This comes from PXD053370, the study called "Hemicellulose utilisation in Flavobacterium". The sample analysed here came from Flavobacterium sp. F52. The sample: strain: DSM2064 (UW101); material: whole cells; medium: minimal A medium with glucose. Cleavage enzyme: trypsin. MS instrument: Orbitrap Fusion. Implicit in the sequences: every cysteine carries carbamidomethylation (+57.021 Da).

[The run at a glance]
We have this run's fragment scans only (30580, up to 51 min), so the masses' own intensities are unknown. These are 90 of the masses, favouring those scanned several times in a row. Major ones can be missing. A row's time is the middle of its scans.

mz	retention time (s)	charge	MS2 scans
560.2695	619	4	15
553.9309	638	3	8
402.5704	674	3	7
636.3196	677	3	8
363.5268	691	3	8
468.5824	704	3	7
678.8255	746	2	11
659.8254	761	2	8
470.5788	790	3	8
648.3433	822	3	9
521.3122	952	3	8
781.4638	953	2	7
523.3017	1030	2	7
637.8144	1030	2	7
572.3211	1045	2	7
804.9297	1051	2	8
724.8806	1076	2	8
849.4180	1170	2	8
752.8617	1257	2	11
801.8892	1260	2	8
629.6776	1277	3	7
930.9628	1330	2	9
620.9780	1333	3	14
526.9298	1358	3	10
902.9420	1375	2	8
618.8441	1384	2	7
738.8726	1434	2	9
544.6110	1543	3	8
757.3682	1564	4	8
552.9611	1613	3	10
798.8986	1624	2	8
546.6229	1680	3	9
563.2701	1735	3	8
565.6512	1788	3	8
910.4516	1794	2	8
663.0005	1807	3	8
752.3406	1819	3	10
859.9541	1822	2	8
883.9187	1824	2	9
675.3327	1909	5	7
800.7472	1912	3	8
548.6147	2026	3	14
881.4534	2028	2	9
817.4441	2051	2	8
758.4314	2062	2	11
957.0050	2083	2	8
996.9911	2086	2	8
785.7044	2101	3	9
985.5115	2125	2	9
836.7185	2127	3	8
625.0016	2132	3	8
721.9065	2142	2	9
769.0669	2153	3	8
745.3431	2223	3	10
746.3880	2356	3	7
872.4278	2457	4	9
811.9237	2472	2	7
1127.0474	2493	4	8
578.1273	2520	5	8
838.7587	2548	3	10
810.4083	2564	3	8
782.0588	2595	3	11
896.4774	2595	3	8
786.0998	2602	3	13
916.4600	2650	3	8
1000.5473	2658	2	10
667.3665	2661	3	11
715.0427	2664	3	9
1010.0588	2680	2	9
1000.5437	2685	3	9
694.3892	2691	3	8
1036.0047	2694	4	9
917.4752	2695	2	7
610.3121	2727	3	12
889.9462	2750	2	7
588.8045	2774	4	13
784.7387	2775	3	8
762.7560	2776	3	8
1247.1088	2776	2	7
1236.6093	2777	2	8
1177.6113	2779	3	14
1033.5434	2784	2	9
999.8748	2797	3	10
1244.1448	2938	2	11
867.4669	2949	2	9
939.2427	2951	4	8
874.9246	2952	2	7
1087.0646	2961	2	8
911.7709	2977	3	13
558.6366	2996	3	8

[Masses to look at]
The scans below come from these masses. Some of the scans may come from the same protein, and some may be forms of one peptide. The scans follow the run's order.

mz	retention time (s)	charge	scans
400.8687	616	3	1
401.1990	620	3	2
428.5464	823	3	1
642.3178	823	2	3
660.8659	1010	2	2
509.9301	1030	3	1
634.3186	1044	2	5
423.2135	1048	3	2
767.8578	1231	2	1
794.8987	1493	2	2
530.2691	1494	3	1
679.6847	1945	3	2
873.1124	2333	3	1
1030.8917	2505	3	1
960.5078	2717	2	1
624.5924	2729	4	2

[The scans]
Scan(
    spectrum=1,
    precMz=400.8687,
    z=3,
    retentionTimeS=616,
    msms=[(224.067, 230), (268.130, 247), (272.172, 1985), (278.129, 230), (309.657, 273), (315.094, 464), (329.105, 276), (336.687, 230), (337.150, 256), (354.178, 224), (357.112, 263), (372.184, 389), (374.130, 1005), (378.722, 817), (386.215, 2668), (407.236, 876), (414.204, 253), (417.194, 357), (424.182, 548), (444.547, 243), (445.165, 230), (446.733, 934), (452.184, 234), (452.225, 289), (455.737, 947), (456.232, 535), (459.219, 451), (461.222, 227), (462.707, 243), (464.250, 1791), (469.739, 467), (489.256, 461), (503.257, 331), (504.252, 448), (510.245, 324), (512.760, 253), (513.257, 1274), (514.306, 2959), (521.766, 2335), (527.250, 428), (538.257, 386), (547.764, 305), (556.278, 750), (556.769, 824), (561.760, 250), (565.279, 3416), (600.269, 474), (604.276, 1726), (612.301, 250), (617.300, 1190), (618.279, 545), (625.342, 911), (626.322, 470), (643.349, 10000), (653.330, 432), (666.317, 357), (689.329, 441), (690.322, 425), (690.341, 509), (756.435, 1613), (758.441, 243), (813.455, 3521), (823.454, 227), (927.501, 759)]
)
Possible sequences:
#1 ASDNGIEKNPR	99%
Protein: SusD family protein (BB050_03802, A0AAC9D554, Flavobacterium anhuiense)
Marked peaks: 272.172 y2; 354.178 int EKN-H2O; 372.184 int EKN; 374.130 int SDNG; 378.722 y6²⁺; 386.215 y3; 407.236 y7²⁺; 445.165 b5; 455.737 y8-NH3²⁺; 464.250 y8²⁺; 512.760 y9-H2O²⁺; 513.257 y9-NH3²⁺; 514.306 y4; 521.766 y9²⁺; 556.278 y10-H2O²⁺; 556.769 y10-NH3²⁺; 565.279 y10²⁺; 625.342 y5-H2O; 626.322 y5-NH3; 643.349 y5; 756.435 y6; 813.455 y7; 927.501 y8

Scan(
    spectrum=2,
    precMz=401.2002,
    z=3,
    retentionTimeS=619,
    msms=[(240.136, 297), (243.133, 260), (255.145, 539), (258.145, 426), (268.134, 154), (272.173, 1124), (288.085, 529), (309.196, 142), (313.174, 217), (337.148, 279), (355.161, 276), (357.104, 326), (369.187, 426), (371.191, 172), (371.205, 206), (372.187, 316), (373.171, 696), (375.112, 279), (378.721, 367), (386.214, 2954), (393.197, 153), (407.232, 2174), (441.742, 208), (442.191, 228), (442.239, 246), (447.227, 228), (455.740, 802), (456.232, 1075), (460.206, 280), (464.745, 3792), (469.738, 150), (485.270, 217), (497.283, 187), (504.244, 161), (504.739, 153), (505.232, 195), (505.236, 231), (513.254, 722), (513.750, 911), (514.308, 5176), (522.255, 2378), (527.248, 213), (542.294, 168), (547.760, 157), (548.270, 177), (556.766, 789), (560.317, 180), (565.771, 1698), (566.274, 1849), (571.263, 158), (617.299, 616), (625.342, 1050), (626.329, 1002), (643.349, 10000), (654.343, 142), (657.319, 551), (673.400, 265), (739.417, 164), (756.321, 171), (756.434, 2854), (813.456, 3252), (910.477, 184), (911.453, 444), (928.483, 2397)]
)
Relative to scan 1, the neutral mass is about 0.99 Da heavier. The peaks in common include scan 1's y2, y3, y4, y5, y6, y6²⁺, y7 and y7²⁺. Moved by the same mass, divided by the ion's charge: that scan's y8 to 928.483, y8²⁺ to 464.745, y9²⁺ to 522.255, y10²⁺ to 565.771.
Possible sequences:
#1 ASDN(deam)GIEKNPR	90%
Protein: SusD family protein (BB050_03802, A0AAC9D554, Flavobacterium anhuiense)
Marked peaks: 240.136 int EK-H2O; 243.133 int IE; 255.145 y2-NH3; 258.145 int EK; 272.173 y2; 313.174 y5-H2O²⁺; 369.187 y3-NH3; 372.187 int EKN; 375.112 int SDN(deam)G; 378.721 y6²⁺; 386.214 y3; 407.232 y7²⁺; 455.740 y8-H2O²⁺; 456.232 y8-NH3²⁺; 464.745 y8²⁺; 485.270 int IEKN; 497.283 y4-NH3; 505.232 b10-H2O²⁺; 513.254 y9-H2O²⁺; 513.750 y9-NH3²⁺; 514.308 y4; 522.255 y9²⁺; 556.766 y10-H2O²⁺; 565.771 y10²⁺; 566.274 y10²⁺ 13C; 625.342 y5-H2O; 626.329 y5-NH3; 643.349 y5; 756.434 y6; 813.456 y7; 910.477 y8-H2O; 911.453 y8-NH3; 928.483 y8

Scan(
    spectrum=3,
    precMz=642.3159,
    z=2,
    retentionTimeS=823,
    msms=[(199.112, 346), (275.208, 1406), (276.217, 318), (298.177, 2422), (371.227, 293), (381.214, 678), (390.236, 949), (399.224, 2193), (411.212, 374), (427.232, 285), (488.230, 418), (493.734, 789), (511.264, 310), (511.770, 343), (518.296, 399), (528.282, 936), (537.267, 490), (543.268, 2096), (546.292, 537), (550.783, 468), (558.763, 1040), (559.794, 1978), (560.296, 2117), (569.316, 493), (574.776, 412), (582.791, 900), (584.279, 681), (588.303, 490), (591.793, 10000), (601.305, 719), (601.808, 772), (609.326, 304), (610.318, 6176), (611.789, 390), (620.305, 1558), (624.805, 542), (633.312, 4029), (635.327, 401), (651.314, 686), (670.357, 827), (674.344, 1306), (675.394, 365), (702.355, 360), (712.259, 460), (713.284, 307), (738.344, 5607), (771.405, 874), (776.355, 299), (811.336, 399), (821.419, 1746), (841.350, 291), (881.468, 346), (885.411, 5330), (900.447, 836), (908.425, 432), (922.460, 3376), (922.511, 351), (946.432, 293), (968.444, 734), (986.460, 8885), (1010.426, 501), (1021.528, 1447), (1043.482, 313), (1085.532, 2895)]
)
Possible sequences:
#1 TPVTFSNM(ox)DKK	99%
Marked peaks: 275.208 y2; 298.177 b3; 371.227 a4; 381.214 b4-H2O; 390.236 y3; 399.224 b4; 493.734 y8²⁺; 518.296 a5; 528.282 b5-H2O; 537.267 y4; 543.268 y9²⁺; 546.292 b5; 559.794 y10-CH4SO²⁺; 560.296 y10-CH4SO²⁺ 13C; 582.791 y10-H2O²⁺; 591.793 y10²⁺; 610.318 precursor-CH4SO²⁺; 651.314 y5; 674.344 y6-CH4SO; 738.344 y6; 821.419 y7-CH4SO; 885.411 y7; 922.460 y8-CH4SO; 968.444 y8-H2O; 986.460 y8; 1021.528 y9-CH4SO; 1085.532 y9

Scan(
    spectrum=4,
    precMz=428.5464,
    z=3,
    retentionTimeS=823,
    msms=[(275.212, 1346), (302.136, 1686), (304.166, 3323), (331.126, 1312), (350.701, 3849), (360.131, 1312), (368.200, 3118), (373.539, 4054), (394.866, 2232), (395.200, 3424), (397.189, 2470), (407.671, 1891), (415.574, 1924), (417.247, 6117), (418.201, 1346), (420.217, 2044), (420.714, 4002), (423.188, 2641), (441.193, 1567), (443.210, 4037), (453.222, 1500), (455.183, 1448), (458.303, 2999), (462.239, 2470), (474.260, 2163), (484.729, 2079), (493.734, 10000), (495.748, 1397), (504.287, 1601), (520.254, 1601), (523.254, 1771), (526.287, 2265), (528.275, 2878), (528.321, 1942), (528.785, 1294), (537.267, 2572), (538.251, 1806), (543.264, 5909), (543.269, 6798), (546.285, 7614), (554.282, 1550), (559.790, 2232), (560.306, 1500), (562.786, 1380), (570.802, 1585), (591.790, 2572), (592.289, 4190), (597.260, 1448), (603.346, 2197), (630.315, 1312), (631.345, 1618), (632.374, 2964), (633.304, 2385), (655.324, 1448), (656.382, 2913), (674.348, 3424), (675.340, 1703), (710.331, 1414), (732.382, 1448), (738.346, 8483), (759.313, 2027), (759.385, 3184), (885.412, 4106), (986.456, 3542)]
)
The same neutral mass as scan 3, in a different charge state and at about the same time. The peaks in common include scan 3's y2, y4, y6, y7, y8, y8²⁺, y9²⁺ and y10²⁺.
Possible sequences:
#1 TPVTFSNM(ox)DKK	99%
Marked peaks: 275.212 y2; 394.866 y10³⁺; 443.210 y7²⁺; 484.729 y8-H2O²⁺; 493.734 y8²⁺; 528.275 b5-H2O; 537.267 y4; 543.269 y9²⁺; 546.285 b5; 591.790 y10²⁺; 633.304 y5-H2O; 674.348 y6-CH4SO; 738.346 y6; 885.412 y7; 986.456 y8

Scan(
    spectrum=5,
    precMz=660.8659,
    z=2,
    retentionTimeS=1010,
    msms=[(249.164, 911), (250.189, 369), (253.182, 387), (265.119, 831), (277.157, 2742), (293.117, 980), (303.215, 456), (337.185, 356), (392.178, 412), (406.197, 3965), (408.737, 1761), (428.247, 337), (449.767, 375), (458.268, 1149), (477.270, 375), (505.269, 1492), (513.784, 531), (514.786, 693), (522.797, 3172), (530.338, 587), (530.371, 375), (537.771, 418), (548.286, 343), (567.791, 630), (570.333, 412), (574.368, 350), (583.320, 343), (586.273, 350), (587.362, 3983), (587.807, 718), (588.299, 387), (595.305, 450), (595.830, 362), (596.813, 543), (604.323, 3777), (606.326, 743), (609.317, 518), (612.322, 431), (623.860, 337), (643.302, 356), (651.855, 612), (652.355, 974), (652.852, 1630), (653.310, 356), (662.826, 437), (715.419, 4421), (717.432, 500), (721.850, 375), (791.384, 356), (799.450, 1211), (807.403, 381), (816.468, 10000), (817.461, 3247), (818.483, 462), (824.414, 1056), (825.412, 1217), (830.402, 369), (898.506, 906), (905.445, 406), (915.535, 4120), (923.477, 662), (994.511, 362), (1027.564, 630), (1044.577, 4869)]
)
Possible sequences:
#1 LYEVTQGNIKR	99%
Protein: Replicative DNA helicase (NU08_3304, A0A444VVP9, Flavobacterium anhuiense)
Marked peaks: 249.164 a2; 277.157 b2; 303.215 y2; 392.178 int YEV; 406.197 b3; 408.737 y7²⁺; 458.268 y8²⁺; 477.270 a4; 505.269 b4; 513.784 y9-H2O²⁺; 522.797 y9²⁺; 530.338 y4; 570.333 y5-NH3; 587.362 y5; 588.299 b5-H2O; 604.323 y10²⁺; 651.855 precursor-H2O²⁺; 652.355 precursor-NH3²⁺; 715.419 y6; 791.384 b7; 799.450 y7-NH3; 816.468 y7; 898.506 y8-NH3; 905.445 b8; 915.535 y8; 1027.564 y9-NH3; 1044.577 y9

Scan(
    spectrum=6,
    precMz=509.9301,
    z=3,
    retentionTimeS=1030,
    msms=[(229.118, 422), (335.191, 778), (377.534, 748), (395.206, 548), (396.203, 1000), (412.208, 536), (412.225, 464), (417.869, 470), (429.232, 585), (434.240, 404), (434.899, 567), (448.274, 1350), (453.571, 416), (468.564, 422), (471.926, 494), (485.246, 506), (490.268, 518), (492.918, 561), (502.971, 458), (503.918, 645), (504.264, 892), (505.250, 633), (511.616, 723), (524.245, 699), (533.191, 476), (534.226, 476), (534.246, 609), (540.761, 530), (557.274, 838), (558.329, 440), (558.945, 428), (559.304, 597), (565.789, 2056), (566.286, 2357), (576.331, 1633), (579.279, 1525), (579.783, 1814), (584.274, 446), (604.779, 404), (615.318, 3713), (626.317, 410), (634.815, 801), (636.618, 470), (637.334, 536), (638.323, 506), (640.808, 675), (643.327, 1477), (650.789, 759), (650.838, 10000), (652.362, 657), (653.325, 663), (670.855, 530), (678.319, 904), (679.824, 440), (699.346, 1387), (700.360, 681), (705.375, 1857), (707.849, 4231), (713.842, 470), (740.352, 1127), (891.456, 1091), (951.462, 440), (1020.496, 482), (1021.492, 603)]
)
Possible sequences:
#1 LEKHEWEQLSTK	99%
Protein: Replicative DNA helicase (NU08_3304, A0A444VVP9, Flavobacterium anhuiense)
Marked peaks: 335.191 y3; 412.208 b6²⁺; 448.274 y4; 490.268 b4-H2O; 503.918 precursor-H2O³⁺; 504.264 precursor-NH3³⁺; 524.245 int EKHE; 540.761 b8²⁺; 558.329 y5-H2O; 559.304 y5-NH3; 576.331 y5; 579.279 y9²⁺; 579.783 y9²⁺ 13C; 634.815 y10-NH3²⁺; 637.334 b5; 640.808 b10²⁺; 643.327 y10²⁺; 699.346 y11-NH3²⁺; 705.375 y6; 707.849 y11²⁺; 891.456 y7; 1020.496 y8; 1021.492 y8 13C

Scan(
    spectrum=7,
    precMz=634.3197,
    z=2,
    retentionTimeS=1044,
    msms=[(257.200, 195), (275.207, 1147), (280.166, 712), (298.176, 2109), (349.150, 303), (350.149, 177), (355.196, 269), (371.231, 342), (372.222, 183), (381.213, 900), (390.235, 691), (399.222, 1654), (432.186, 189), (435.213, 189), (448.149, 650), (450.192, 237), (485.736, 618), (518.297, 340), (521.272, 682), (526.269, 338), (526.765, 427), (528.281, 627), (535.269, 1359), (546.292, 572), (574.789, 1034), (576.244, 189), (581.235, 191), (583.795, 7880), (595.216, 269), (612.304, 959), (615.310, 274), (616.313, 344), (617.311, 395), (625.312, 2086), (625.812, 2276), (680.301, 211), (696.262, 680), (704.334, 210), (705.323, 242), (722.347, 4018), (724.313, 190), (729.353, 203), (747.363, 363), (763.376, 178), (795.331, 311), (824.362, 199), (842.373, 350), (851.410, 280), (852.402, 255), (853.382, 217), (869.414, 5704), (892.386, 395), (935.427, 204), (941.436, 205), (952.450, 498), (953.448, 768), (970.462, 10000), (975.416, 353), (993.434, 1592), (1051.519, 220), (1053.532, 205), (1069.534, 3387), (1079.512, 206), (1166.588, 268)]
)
Against scan 3, this peptide measures about 15.99 Da lighter. Shared peaks include that scan's b3, b4, b5, y2 and y3. Shifted by that mass, divided by the ion's charge: scan 3's y4 to 521.272, y6 to 722.347, y7 to 869.414, y8 to 970.462, y8²⁺ to 485.736.
Possible sequences:
#1 TPVTFSNMDKK	99%
Marked peaks: 275.207 y2; 280.166 b3-H2O; 298.176 b3; 349.150 int FSN; 371.231 a4; 372.222 y3-H2O; 381.213 b4-H2O; 390.235 y3; 399.222 b4; 435.213 y7²⁺; 448.149 int SNMD; 485.736 y8²⁺; 518.297 a5; 521.272 y4; 526.269 y9-H2O²⁺; 528.281 b5-H2O; 535.269 y9²⁺; 546.292 b5; 574.789 y10-H2O²⁺; 583.795 y10²⁺; 615.310 b6-H2O; 617.311 y5-H2O; 625.312 precursor-H2O²⁺; 625.812 precursor-NH3²⁺; 704.334 y6-H2O; 705.323 y6-NH3; 722.347 y6; 729.353 b7-H2O; 747.363 b7; 851.410 y7-H2O; 869.414 y7; 952.450 y8-H2O; 953.448 y8-NH3; 970.462 y8; 975.416 b9-H2O; 993.434 b9; 1051.519 y9-H2O; 1069.534 y9; 1166.588 y10

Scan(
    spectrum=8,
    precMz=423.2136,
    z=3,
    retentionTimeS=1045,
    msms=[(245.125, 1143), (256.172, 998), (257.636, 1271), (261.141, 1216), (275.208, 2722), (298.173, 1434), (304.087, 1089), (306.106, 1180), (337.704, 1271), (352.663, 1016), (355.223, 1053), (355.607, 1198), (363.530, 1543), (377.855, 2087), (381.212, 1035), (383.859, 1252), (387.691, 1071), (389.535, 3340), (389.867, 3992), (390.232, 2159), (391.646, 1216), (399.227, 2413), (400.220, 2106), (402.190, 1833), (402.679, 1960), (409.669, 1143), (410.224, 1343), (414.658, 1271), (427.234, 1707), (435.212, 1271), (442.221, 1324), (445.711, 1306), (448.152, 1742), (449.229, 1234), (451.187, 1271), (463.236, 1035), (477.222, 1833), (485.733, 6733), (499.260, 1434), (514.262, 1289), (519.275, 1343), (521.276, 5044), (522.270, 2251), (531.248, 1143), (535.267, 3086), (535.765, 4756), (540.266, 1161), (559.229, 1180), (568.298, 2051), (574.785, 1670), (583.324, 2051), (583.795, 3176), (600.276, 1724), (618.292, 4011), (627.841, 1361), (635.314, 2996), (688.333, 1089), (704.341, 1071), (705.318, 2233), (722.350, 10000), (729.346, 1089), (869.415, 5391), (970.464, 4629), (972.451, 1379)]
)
The same neutral mass as scan 7, at another charge and at about the same time. Recurring here: scan 7's y4, y6, y7, y7²⁺, y8, y8²⁺, y9²⁺ and y10²⁺.
Possible sequences:
#1 TPVTFSNMDKK	99%
Marked peaks: 261.141 y4²⁺; 275.208 y2; 298.173 b3; 381.212 b4-H2O; 389.535 y10³⁺; 389.867 y10³⁺ 13C; 390.232 y3; 399.227 b4; 435.212 y7²⁺; 448.152 int SNMD; 477.222 y8-NH3²⁺; 485.733 y8²⁺; 521.276 y4; 535.267 y9²⁺; 574.785 y10-H2O²⁺; 583.795 y10²⁺; 618.292 y5-NH3; 635.314 y5; 704.341 y6-H2O; 705.318 y6-NH3; 722.350 y6; 729.346 b7-H2O; 869.415 y7; 970.464 y8

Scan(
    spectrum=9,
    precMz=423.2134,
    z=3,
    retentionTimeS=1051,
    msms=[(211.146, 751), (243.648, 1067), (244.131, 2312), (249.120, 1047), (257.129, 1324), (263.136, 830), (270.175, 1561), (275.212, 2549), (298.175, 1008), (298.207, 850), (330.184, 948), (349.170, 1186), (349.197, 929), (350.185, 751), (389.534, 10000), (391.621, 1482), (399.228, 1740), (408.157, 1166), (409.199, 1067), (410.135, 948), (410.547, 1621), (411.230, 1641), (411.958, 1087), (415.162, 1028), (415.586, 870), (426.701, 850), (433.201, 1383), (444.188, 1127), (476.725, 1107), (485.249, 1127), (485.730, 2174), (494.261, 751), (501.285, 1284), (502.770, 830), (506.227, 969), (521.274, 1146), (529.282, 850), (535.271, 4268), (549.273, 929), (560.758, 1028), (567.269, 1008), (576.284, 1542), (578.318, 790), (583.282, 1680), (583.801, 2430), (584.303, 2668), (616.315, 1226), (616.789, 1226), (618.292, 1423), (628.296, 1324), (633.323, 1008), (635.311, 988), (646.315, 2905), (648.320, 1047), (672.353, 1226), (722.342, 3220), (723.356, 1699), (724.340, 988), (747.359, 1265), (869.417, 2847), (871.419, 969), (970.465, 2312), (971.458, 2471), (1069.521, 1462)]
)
Same precursor as scan 8 and at about the same time. Shared peaks include scan 8's y5, y6, y7, y8, y8²⁺, y9²⁺, y10²⁺ and y10³⁺.
Possible sequences:
#1 TPVTFSNMDKK	99%
Marked peaks: 275.212 y2; 298.175 b3; 389.534 y10³⁺; 399.228 b4; 426.701 y7-NH3²⁺; 476.725 y8-H2O²⁺; 485.730 y8²⁺; 521.274 y4; 535.271 y9²⁺; 583.801 y10²⁺; 584.303 y10²⁺ 13C; 618.292 y5-NH3; 633.323 b6; 635.311 y5; 646.315 int PVTFSN; 722.342 y6; 747.359 b7; 869.417 y7; 970.465 y8; 1069.521 y9

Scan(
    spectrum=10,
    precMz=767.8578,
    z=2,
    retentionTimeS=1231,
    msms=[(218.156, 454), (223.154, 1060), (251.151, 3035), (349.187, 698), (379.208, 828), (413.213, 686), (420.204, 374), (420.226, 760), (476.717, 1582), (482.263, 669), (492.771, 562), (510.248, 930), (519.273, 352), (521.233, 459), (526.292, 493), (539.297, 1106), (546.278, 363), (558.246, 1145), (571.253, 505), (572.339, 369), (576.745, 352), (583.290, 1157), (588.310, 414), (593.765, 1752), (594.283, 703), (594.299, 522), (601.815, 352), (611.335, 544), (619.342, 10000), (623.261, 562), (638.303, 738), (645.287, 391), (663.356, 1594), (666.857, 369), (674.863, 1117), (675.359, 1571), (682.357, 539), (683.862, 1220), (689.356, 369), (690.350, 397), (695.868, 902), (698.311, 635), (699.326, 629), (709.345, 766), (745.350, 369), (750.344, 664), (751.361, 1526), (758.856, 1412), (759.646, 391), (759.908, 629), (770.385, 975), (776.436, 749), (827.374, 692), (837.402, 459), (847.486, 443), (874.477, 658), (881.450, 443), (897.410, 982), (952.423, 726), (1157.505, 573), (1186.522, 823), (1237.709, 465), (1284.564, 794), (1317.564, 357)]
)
Possible sequences:
#1 HLGAMQAQDYAMAK	99%
Marked peaks: 223.154 a2; 251.151 b2; 349.187 y3; 379.208 b4; 420.226 y4; 476.717 b9²⁺; 510.248 b5; 558.246 b10²⁺; 583.290 y5; 593.765 b11²⁺; 638.303 b6; 698.311 y6; 699.326 y13²⁺; 709.345 b7; 758.856 precursor-H2O²⁺; 837.402 b8; 897.410 y8; 952.423 b9; 1186.522 b11; 1284.564 y12; 1317.564 b12

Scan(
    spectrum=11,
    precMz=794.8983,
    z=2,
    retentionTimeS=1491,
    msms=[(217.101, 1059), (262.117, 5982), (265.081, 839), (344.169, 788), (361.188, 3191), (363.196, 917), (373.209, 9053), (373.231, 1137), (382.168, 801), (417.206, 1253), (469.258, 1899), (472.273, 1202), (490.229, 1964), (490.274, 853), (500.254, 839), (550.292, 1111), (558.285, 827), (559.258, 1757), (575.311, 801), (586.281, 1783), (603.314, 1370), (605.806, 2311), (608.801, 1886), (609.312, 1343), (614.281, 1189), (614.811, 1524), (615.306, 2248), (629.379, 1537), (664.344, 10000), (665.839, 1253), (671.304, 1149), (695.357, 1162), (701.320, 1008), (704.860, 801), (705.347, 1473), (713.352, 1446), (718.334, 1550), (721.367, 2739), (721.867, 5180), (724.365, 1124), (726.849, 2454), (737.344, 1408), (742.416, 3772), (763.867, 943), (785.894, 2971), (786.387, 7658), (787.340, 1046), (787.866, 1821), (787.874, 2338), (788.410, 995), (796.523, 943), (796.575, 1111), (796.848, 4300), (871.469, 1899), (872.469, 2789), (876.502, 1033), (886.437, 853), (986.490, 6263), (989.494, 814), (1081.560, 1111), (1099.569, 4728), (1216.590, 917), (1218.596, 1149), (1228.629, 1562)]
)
Possible sequences:
#1 FNVELDENRVPEK	99%
Marked peaks: 262.117 b2; 361.188 b3; 363.196 y6-NH3²⁺; 373.209 y3; 472.273 y4; 490.229 b4; 550.292 y9²⁺; 559.258 b9²⁺; 586.281 b5-NH3; 603.314 b5; 605.806 y10-H2O²⁺; 608.801 b10²⁺; 614.811 y10²⁺; 664.344 y11²⁺; 701.320 b6-NH3; 718.334 b6; 721.367 y12²⁺; 742.416 y6; 785.894 precursor-H2O²⁺; 786.387 precursor-NH3²⁺; 871.469 y7; 986.490 y8; 1081.560 y9-H2O; 1099.569 y9; 1216.590 b10; 1228.629 y10

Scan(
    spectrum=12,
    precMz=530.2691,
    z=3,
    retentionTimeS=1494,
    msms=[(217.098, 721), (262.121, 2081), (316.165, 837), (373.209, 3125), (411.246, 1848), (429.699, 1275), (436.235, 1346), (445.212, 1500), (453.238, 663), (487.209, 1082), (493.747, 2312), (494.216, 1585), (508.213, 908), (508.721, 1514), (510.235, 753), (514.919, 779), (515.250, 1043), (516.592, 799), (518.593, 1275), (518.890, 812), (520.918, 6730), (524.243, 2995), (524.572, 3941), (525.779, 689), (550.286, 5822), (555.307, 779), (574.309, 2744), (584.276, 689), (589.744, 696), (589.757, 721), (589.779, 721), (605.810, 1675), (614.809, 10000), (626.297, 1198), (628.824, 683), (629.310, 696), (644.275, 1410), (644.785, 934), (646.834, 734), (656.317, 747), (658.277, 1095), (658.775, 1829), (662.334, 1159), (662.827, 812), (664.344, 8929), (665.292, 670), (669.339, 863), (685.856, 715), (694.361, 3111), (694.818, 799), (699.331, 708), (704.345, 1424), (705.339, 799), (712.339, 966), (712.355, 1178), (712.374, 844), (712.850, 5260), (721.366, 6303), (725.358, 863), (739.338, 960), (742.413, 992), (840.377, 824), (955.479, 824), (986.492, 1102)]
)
The same neutral mass as scan 11, at another charge and at about the same time. The peaks in common include scan 11's b2, y3, y6, y8, y9²⁺, y10²⁺, y11²⁺ and y12²⁺.
Possible sequences:
#1 FNVELDENRVPEK	99%
Marked peaks: 262.121 b2; 373.209 y3; 436.235 y7²⁺; 493.747 y8²⁺; 550.286 y9²⁺; 605.810 y10-H2O²⁺; 614.809 y10²⁺; 664.344 y11²⁺; 712.355 y12-H2O²⁺; 712.850 b12-H2O²⁺; 721.366 y12²⁺; 742.413 y6; 986.492 y8

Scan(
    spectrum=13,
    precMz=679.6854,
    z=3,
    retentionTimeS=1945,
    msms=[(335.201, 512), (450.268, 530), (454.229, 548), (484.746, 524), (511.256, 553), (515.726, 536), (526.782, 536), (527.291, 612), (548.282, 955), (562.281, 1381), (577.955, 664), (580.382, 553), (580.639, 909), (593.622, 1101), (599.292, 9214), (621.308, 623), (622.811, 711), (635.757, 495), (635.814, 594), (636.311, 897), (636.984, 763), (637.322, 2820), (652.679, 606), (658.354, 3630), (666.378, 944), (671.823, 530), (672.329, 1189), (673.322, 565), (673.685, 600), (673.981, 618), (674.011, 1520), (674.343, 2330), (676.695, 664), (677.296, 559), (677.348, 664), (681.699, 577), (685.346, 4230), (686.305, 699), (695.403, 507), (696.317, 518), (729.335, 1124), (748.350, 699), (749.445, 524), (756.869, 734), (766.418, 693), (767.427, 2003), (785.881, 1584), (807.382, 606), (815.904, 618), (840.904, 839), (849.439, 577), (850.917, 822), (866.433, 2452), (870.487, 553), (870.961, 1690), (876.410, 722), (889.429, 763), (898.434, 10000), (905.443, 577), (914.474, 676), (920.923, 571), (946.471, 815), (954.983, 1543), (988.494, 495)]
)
Possible sequences:
#1 KLPQIDGSM(ox)HFTASTFLK	99%
Marked peaks: 450.268 b4-NH3; 454.229 int PQID; 484.746 b9-H2O²⁺; 562.281 b10²⁺; 580.382 b5; 599.292 y16³⁺; 635.814 b11²⁺; 636.311 b11²⁺ 13C; 636.984 y17³⁺; 658.354 precursor-CH4SO³⁺; 666.378 y6; 671.823 y12²⁺; 673.685 precursor-H2O³⁺; 674.011 precursor-NH3³⁺; 674.343 precursor-NH3³⁺ 13C; 695.403 b6; 729.335 y13²⁺; 767.427 y7; 785.881 y14²⁺; 807.382 b15-NH3²⁺; 815.904 b15²⁺; 840.904 y15-H2O²⁺; 866.433 y16-CH4SO²⁺; 889.429 b16²⁺; 898.434 y16²⁺; 946.471 y17-NH3²⁺; 954.983 y17²⁺

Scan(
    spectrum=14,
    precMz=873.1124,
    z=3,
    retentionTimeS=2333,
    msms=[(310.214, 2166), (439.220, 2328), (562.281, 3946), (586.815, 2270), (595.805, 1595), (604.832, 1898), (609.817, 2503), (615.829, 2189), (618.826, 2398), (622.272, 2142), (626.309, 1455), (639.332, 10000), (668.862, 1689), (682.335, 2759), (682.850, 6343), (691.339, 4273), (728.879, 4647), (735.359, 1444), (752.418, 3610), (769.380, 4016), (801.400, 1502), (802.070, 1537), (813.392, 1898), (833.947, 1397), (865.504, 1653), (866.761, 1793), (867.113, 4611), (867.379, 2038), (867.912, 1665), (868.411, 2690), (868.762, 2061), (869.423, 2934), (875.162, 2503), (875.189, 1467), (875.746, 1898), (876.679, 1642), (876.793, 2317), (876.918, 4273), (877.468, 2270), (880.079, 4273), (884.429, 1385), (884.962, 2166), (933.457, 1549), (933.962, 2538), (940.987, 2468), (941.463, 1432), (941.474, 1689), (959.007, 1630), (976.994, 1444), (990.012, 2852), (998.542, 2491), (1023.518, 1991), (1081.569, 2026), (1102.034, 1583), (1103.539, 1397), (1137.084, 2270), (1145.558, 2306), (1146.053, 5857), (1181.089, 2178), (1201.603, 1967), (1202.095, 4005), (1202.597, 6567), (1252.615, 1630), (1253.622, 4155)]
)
Possible sequences:
#1 ITLSSYKENSLQGDSELISLYEK	99%
Marked peaks: 310.214 b3-H2O; 439.220 y3; 562.281 b10²⁺; 609.817 b11-H2O²⁺; 618.826 b11²⁺; 639.332 y5; 682.335 y12-H2O²⁺; 682.850 b12²⁺; 691.339 y12²⁺; 752.418 y6; 865.504 y7; 867.113 precursor-H2O³⁺; 867.912 b16-H2O²⁺; 868.411 b16-NH3²⁺; 876.918 b16²⁺; 933.457 b17²⁺; 933.962 b17²⁺ 13C; 976.994 y17²⁺; 990.012 b18²⁺; 1081.569 y9; 1102.034 y19²⁺; 1145.558 y20²⁺; 1146.053 y20²⁺ 13C; 1202.095 y21²⁺; 1202.597 y21²⁺ 13C; 1252.615 y22²⁺; 1253.622 y11

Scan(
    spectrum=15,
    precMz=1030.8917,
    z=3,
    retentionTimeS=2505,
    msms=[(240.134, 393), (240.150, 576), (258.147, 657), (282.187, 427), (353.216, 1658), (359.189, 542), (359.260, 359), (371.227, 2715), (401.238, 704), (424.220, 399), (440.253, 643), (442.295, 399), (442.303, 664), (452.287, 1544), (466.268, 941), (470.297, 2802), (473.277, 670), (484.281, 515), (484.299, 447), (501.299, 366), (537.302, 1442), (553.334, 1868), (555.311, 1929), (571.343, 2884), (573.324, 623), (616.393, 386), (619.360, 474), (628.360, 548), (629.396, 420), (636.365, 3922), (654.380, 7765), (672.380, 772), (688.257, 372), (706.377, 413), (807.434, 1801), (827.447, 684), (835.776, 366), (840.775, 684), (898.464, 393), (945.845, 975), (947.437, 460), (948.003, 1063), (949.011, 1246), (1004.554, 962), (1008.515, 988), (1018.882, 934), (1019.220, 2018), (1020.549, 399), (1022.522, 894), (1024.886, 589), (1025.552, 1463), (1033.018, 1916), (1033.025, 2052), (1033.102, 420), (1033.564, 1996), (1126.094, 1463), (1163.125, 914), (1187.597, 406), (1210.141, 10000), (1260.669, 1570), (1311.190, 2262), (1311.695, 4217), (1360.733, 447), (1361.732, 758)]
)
Possible sequences:
#1 VASIVTTPAWGIGNAAGILTGQNLGAQKPER	90%
Marked peaks: 240.134 b3-H2O; 258.147 b3; 353.216 b4-H2O; 371.227 b4; 401.238 int SIVT; 442.303 a5; 452.287 b5-H2O; 470.297 b5; 553.334 b6-H2O; 571.343 b6; 654.380 b7-H2O; 672.380 b7; 706.377 y13²⁺; 948.003 y19²⁺; 1004.554 y20²⁺; 1024.886 precursor-H2O³⁺; 1126.094 y22²⁺; 1210.141 y24²⁺; 1260.669 y25²⁺; 1311.190 y26²⁺; 1311.695 y26²⁺ 13C; 1360.733 y27²⁺

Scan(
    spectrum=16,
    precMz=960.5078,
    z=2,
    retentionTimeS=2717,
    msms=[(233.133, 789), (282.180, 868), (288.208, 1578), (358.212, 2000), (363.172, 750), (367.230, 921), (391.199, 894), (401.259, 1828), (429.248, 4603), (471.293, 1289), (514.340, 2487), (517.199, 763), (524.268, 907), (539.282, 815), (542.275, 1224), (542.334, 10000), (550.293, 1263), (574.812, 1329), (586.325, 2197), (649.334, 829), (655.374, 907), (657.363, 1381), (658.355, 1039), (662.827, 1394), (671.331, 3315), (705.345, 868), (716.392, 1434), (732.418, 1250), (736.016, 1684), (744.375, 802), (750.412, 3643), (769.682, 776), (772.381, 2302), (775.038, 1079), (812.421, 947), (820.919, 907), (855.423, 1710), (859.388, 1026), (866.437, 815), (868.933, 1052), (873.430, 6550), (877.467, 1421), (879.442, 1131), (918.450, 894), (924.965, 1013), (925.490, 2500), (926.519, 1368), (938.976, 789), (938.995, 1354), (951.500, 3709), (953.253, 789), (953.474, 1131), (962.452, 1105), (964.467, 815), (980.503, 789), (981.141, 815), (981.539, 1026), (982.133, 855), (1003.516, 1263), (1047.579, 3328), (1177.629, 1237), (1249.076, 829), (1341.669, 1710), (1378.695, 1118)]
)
Possible sequences:
#1 APLFIDDTPSLSIFDLR	98%
Protein: Replicative DNA helicase (NU08_3304, A0A444VVP9, Flavobacterium anhuiense)
Marked peaks: 282.180 b3; 288.208 y2; 358.212 int PLF; 429.248 b4; 471.293 int PLFI; 514.340 a5; 542.334 b5; 550.293 y4; 574.812 y10²⁺; 586.325 int PLFID; 657.363 b6; 732.418 y6-H2O; 750.412 y6; 772.381 b7; 855.423 b8-H2O; 873.430 b8; 951.500 precursor-H2O²⁺; 1047.579 y9; 1378.695 y12

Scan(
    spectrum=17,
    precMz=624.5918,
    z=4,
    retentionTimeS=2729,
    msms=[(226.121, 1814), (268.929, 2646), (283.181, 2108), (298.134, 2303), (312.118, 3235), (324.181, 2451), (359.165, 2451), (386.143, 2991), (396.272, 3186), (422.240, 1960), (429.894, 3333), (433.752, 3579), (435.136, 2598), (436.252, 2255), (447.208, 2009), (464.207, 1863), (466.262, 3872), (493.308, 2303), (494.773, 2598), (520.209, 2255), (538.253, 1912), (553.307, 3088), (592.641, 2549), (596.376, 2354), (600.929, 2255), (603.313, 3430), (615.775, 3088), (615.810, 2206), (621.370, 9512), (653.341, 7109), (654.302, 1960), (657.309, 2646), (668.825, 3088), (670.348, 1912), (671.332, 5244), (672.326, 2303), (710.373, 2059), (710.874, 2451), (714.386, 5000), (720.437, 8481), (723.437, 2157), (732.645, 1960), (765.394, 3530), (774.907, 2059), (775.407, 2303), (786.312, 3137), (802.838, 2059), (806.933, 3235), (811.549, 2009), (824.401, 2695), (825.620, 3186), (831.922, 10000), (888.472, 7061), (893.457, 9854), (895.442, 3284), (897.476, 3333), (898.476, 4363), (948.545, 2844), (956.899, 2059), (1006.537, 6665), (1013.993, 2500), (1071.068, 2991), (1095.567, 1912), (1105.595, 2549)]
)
Possible sequences:
#1 GKLPPQVIDLEEAVLGAMMIDKK	45%
#2 GKLPPQVLDLEEAVLGAMMIDKK	45%
Protein: Replicative DNA helicase (NU08_3304, A0A444VVP9, Flavobacterium anhuiense)
Marked peaks for the leading candidate: 422.240 int PPQV; 436.252 int LPPQ; 447.208 int AMMI; 466.262 b9-NH3²⁺; 493.308 b5; 494.773 y9-H2O²⁺; 553.307 y10²⁺; 592.641 y16³⁺; 621.370 b6; 653.341 y12²⁺; 720.437 b7; 765.394 y6; 831.922 y15²⁺; 888.472 y16²⁺; 893.457 y8; 948.545 b9; 1006.537 y9; 1105.595 y10

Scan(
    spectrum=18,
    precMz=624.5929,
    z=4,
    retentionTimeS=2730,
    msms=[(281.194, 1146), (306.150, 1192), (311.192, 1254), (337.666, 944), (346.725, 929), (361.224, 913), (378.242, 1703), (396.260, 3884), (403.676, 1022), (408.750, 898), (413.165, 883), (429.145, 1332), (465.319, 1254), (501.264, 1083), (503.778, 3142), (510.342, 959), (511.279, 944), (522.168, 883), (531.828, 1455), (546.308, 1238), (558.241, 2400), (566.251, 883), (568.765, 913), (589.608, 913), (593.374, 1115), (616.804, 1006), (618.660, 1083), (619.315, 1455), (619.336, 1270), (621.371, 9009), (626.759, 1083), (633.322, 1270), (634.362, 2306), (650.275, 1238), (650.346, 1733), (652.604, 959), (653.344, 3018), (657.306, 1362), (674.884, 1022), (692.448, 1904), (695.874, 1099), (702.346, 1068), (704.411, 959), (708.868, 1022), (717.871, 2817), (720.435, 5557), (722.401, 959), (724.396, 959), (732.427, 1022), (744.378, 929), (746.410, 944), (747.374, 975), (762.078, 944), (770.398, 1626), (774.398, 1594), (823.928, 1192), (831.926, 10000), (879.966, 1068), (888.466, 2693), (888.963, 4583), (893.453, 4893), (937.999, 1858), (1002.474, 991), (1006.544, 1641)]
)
Possible sequences:
#1 GKLPPQVIDLEEAVLGAMMIDKK	50%
#2 GKLPPQVLDLEEAVLGAMMIDKK	50%
Protein: Replicative DNA helicase (NU08_3304, A0A444VVP9, Flavobacterium anhuiense)
Marked peaks for the leading candidate: 281.194 b3-H2O; 311.192 b6²⁺; 396.260 b4; 408.750 b8-NH3²⁺; 503.778 y9²⁺; 593.374 a6; 621.371 b6; 634.362 y5; 650.346 int PPQVID; 653.344 y12²⁺; 692.448 a7; 695.874 b13²⁺; 708.868 y13-H2O²⁺; 717.871 y13²⁺; 720.435 b7; 774.398 y14²⁺; 831.926 y15²⁺; 879.966 y16-NH3²⁺; 888.466 y16²⁺; 888.963 y16²⁺ 13C; 893.453 y8; 937.999 y17²⁺; 1006.544 y9

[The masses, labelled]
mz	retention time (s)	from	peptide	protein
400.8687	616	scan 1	ASDNGIEKNPR	SusD family protein (A0AAC9D554)
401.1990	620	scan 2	ASDN(deam)GIEKNPR	SusD family protein (A0AAC9D554)
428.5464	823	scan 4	TPVTFSNM(ox)DKK	-
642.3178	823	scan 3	TPVTFSNM(ox)DKK	-
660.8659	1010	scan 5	LYEVTQGNIKR	Replicative DNA helicase (A0A444VVP9)
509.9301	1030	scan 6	LEKHEWEQLSTK	Replicative DNA helicase (A0A444VVP9)
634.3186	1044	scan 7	TPVTFSNMDKK	-
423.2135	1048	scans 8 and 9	TPVTFSNMDKK	-
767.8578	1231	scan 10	HLGAMQAQDYAMAK	-
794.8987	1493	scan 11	FNVELDENRVPEK	-
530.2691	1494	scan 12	FNVELDENRVPEK	-
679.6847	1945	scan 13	KLPQIDGSM(ox)HFTASTFLK	-
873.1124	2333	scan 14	ITLSSYKENSLQGDSELISLYEK	-
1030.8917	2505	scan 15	VASIVTTPAWGIGNAAGILTGQNLGAQKPER	-
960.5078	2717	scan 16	APLFIDDTPSLSIFDLR	Replicative DNA helicase (A0A444VVP9)
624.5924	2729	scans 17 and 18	GKLPPQVIDLEEAVLGAMMIDKK (I or L uncertain)	Replicative DNA helicase (A0A444VVP9)

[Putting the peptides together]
- Scans 5, 6, 16, 17 and 18: 4 peptides of Replicative DNA helicase (NU08_3304, A0A444VVP9, Flavobacterium anhuiense). These scans cover residues 23-45, 163-173, 283-294 and 301-317 of its 514 residues.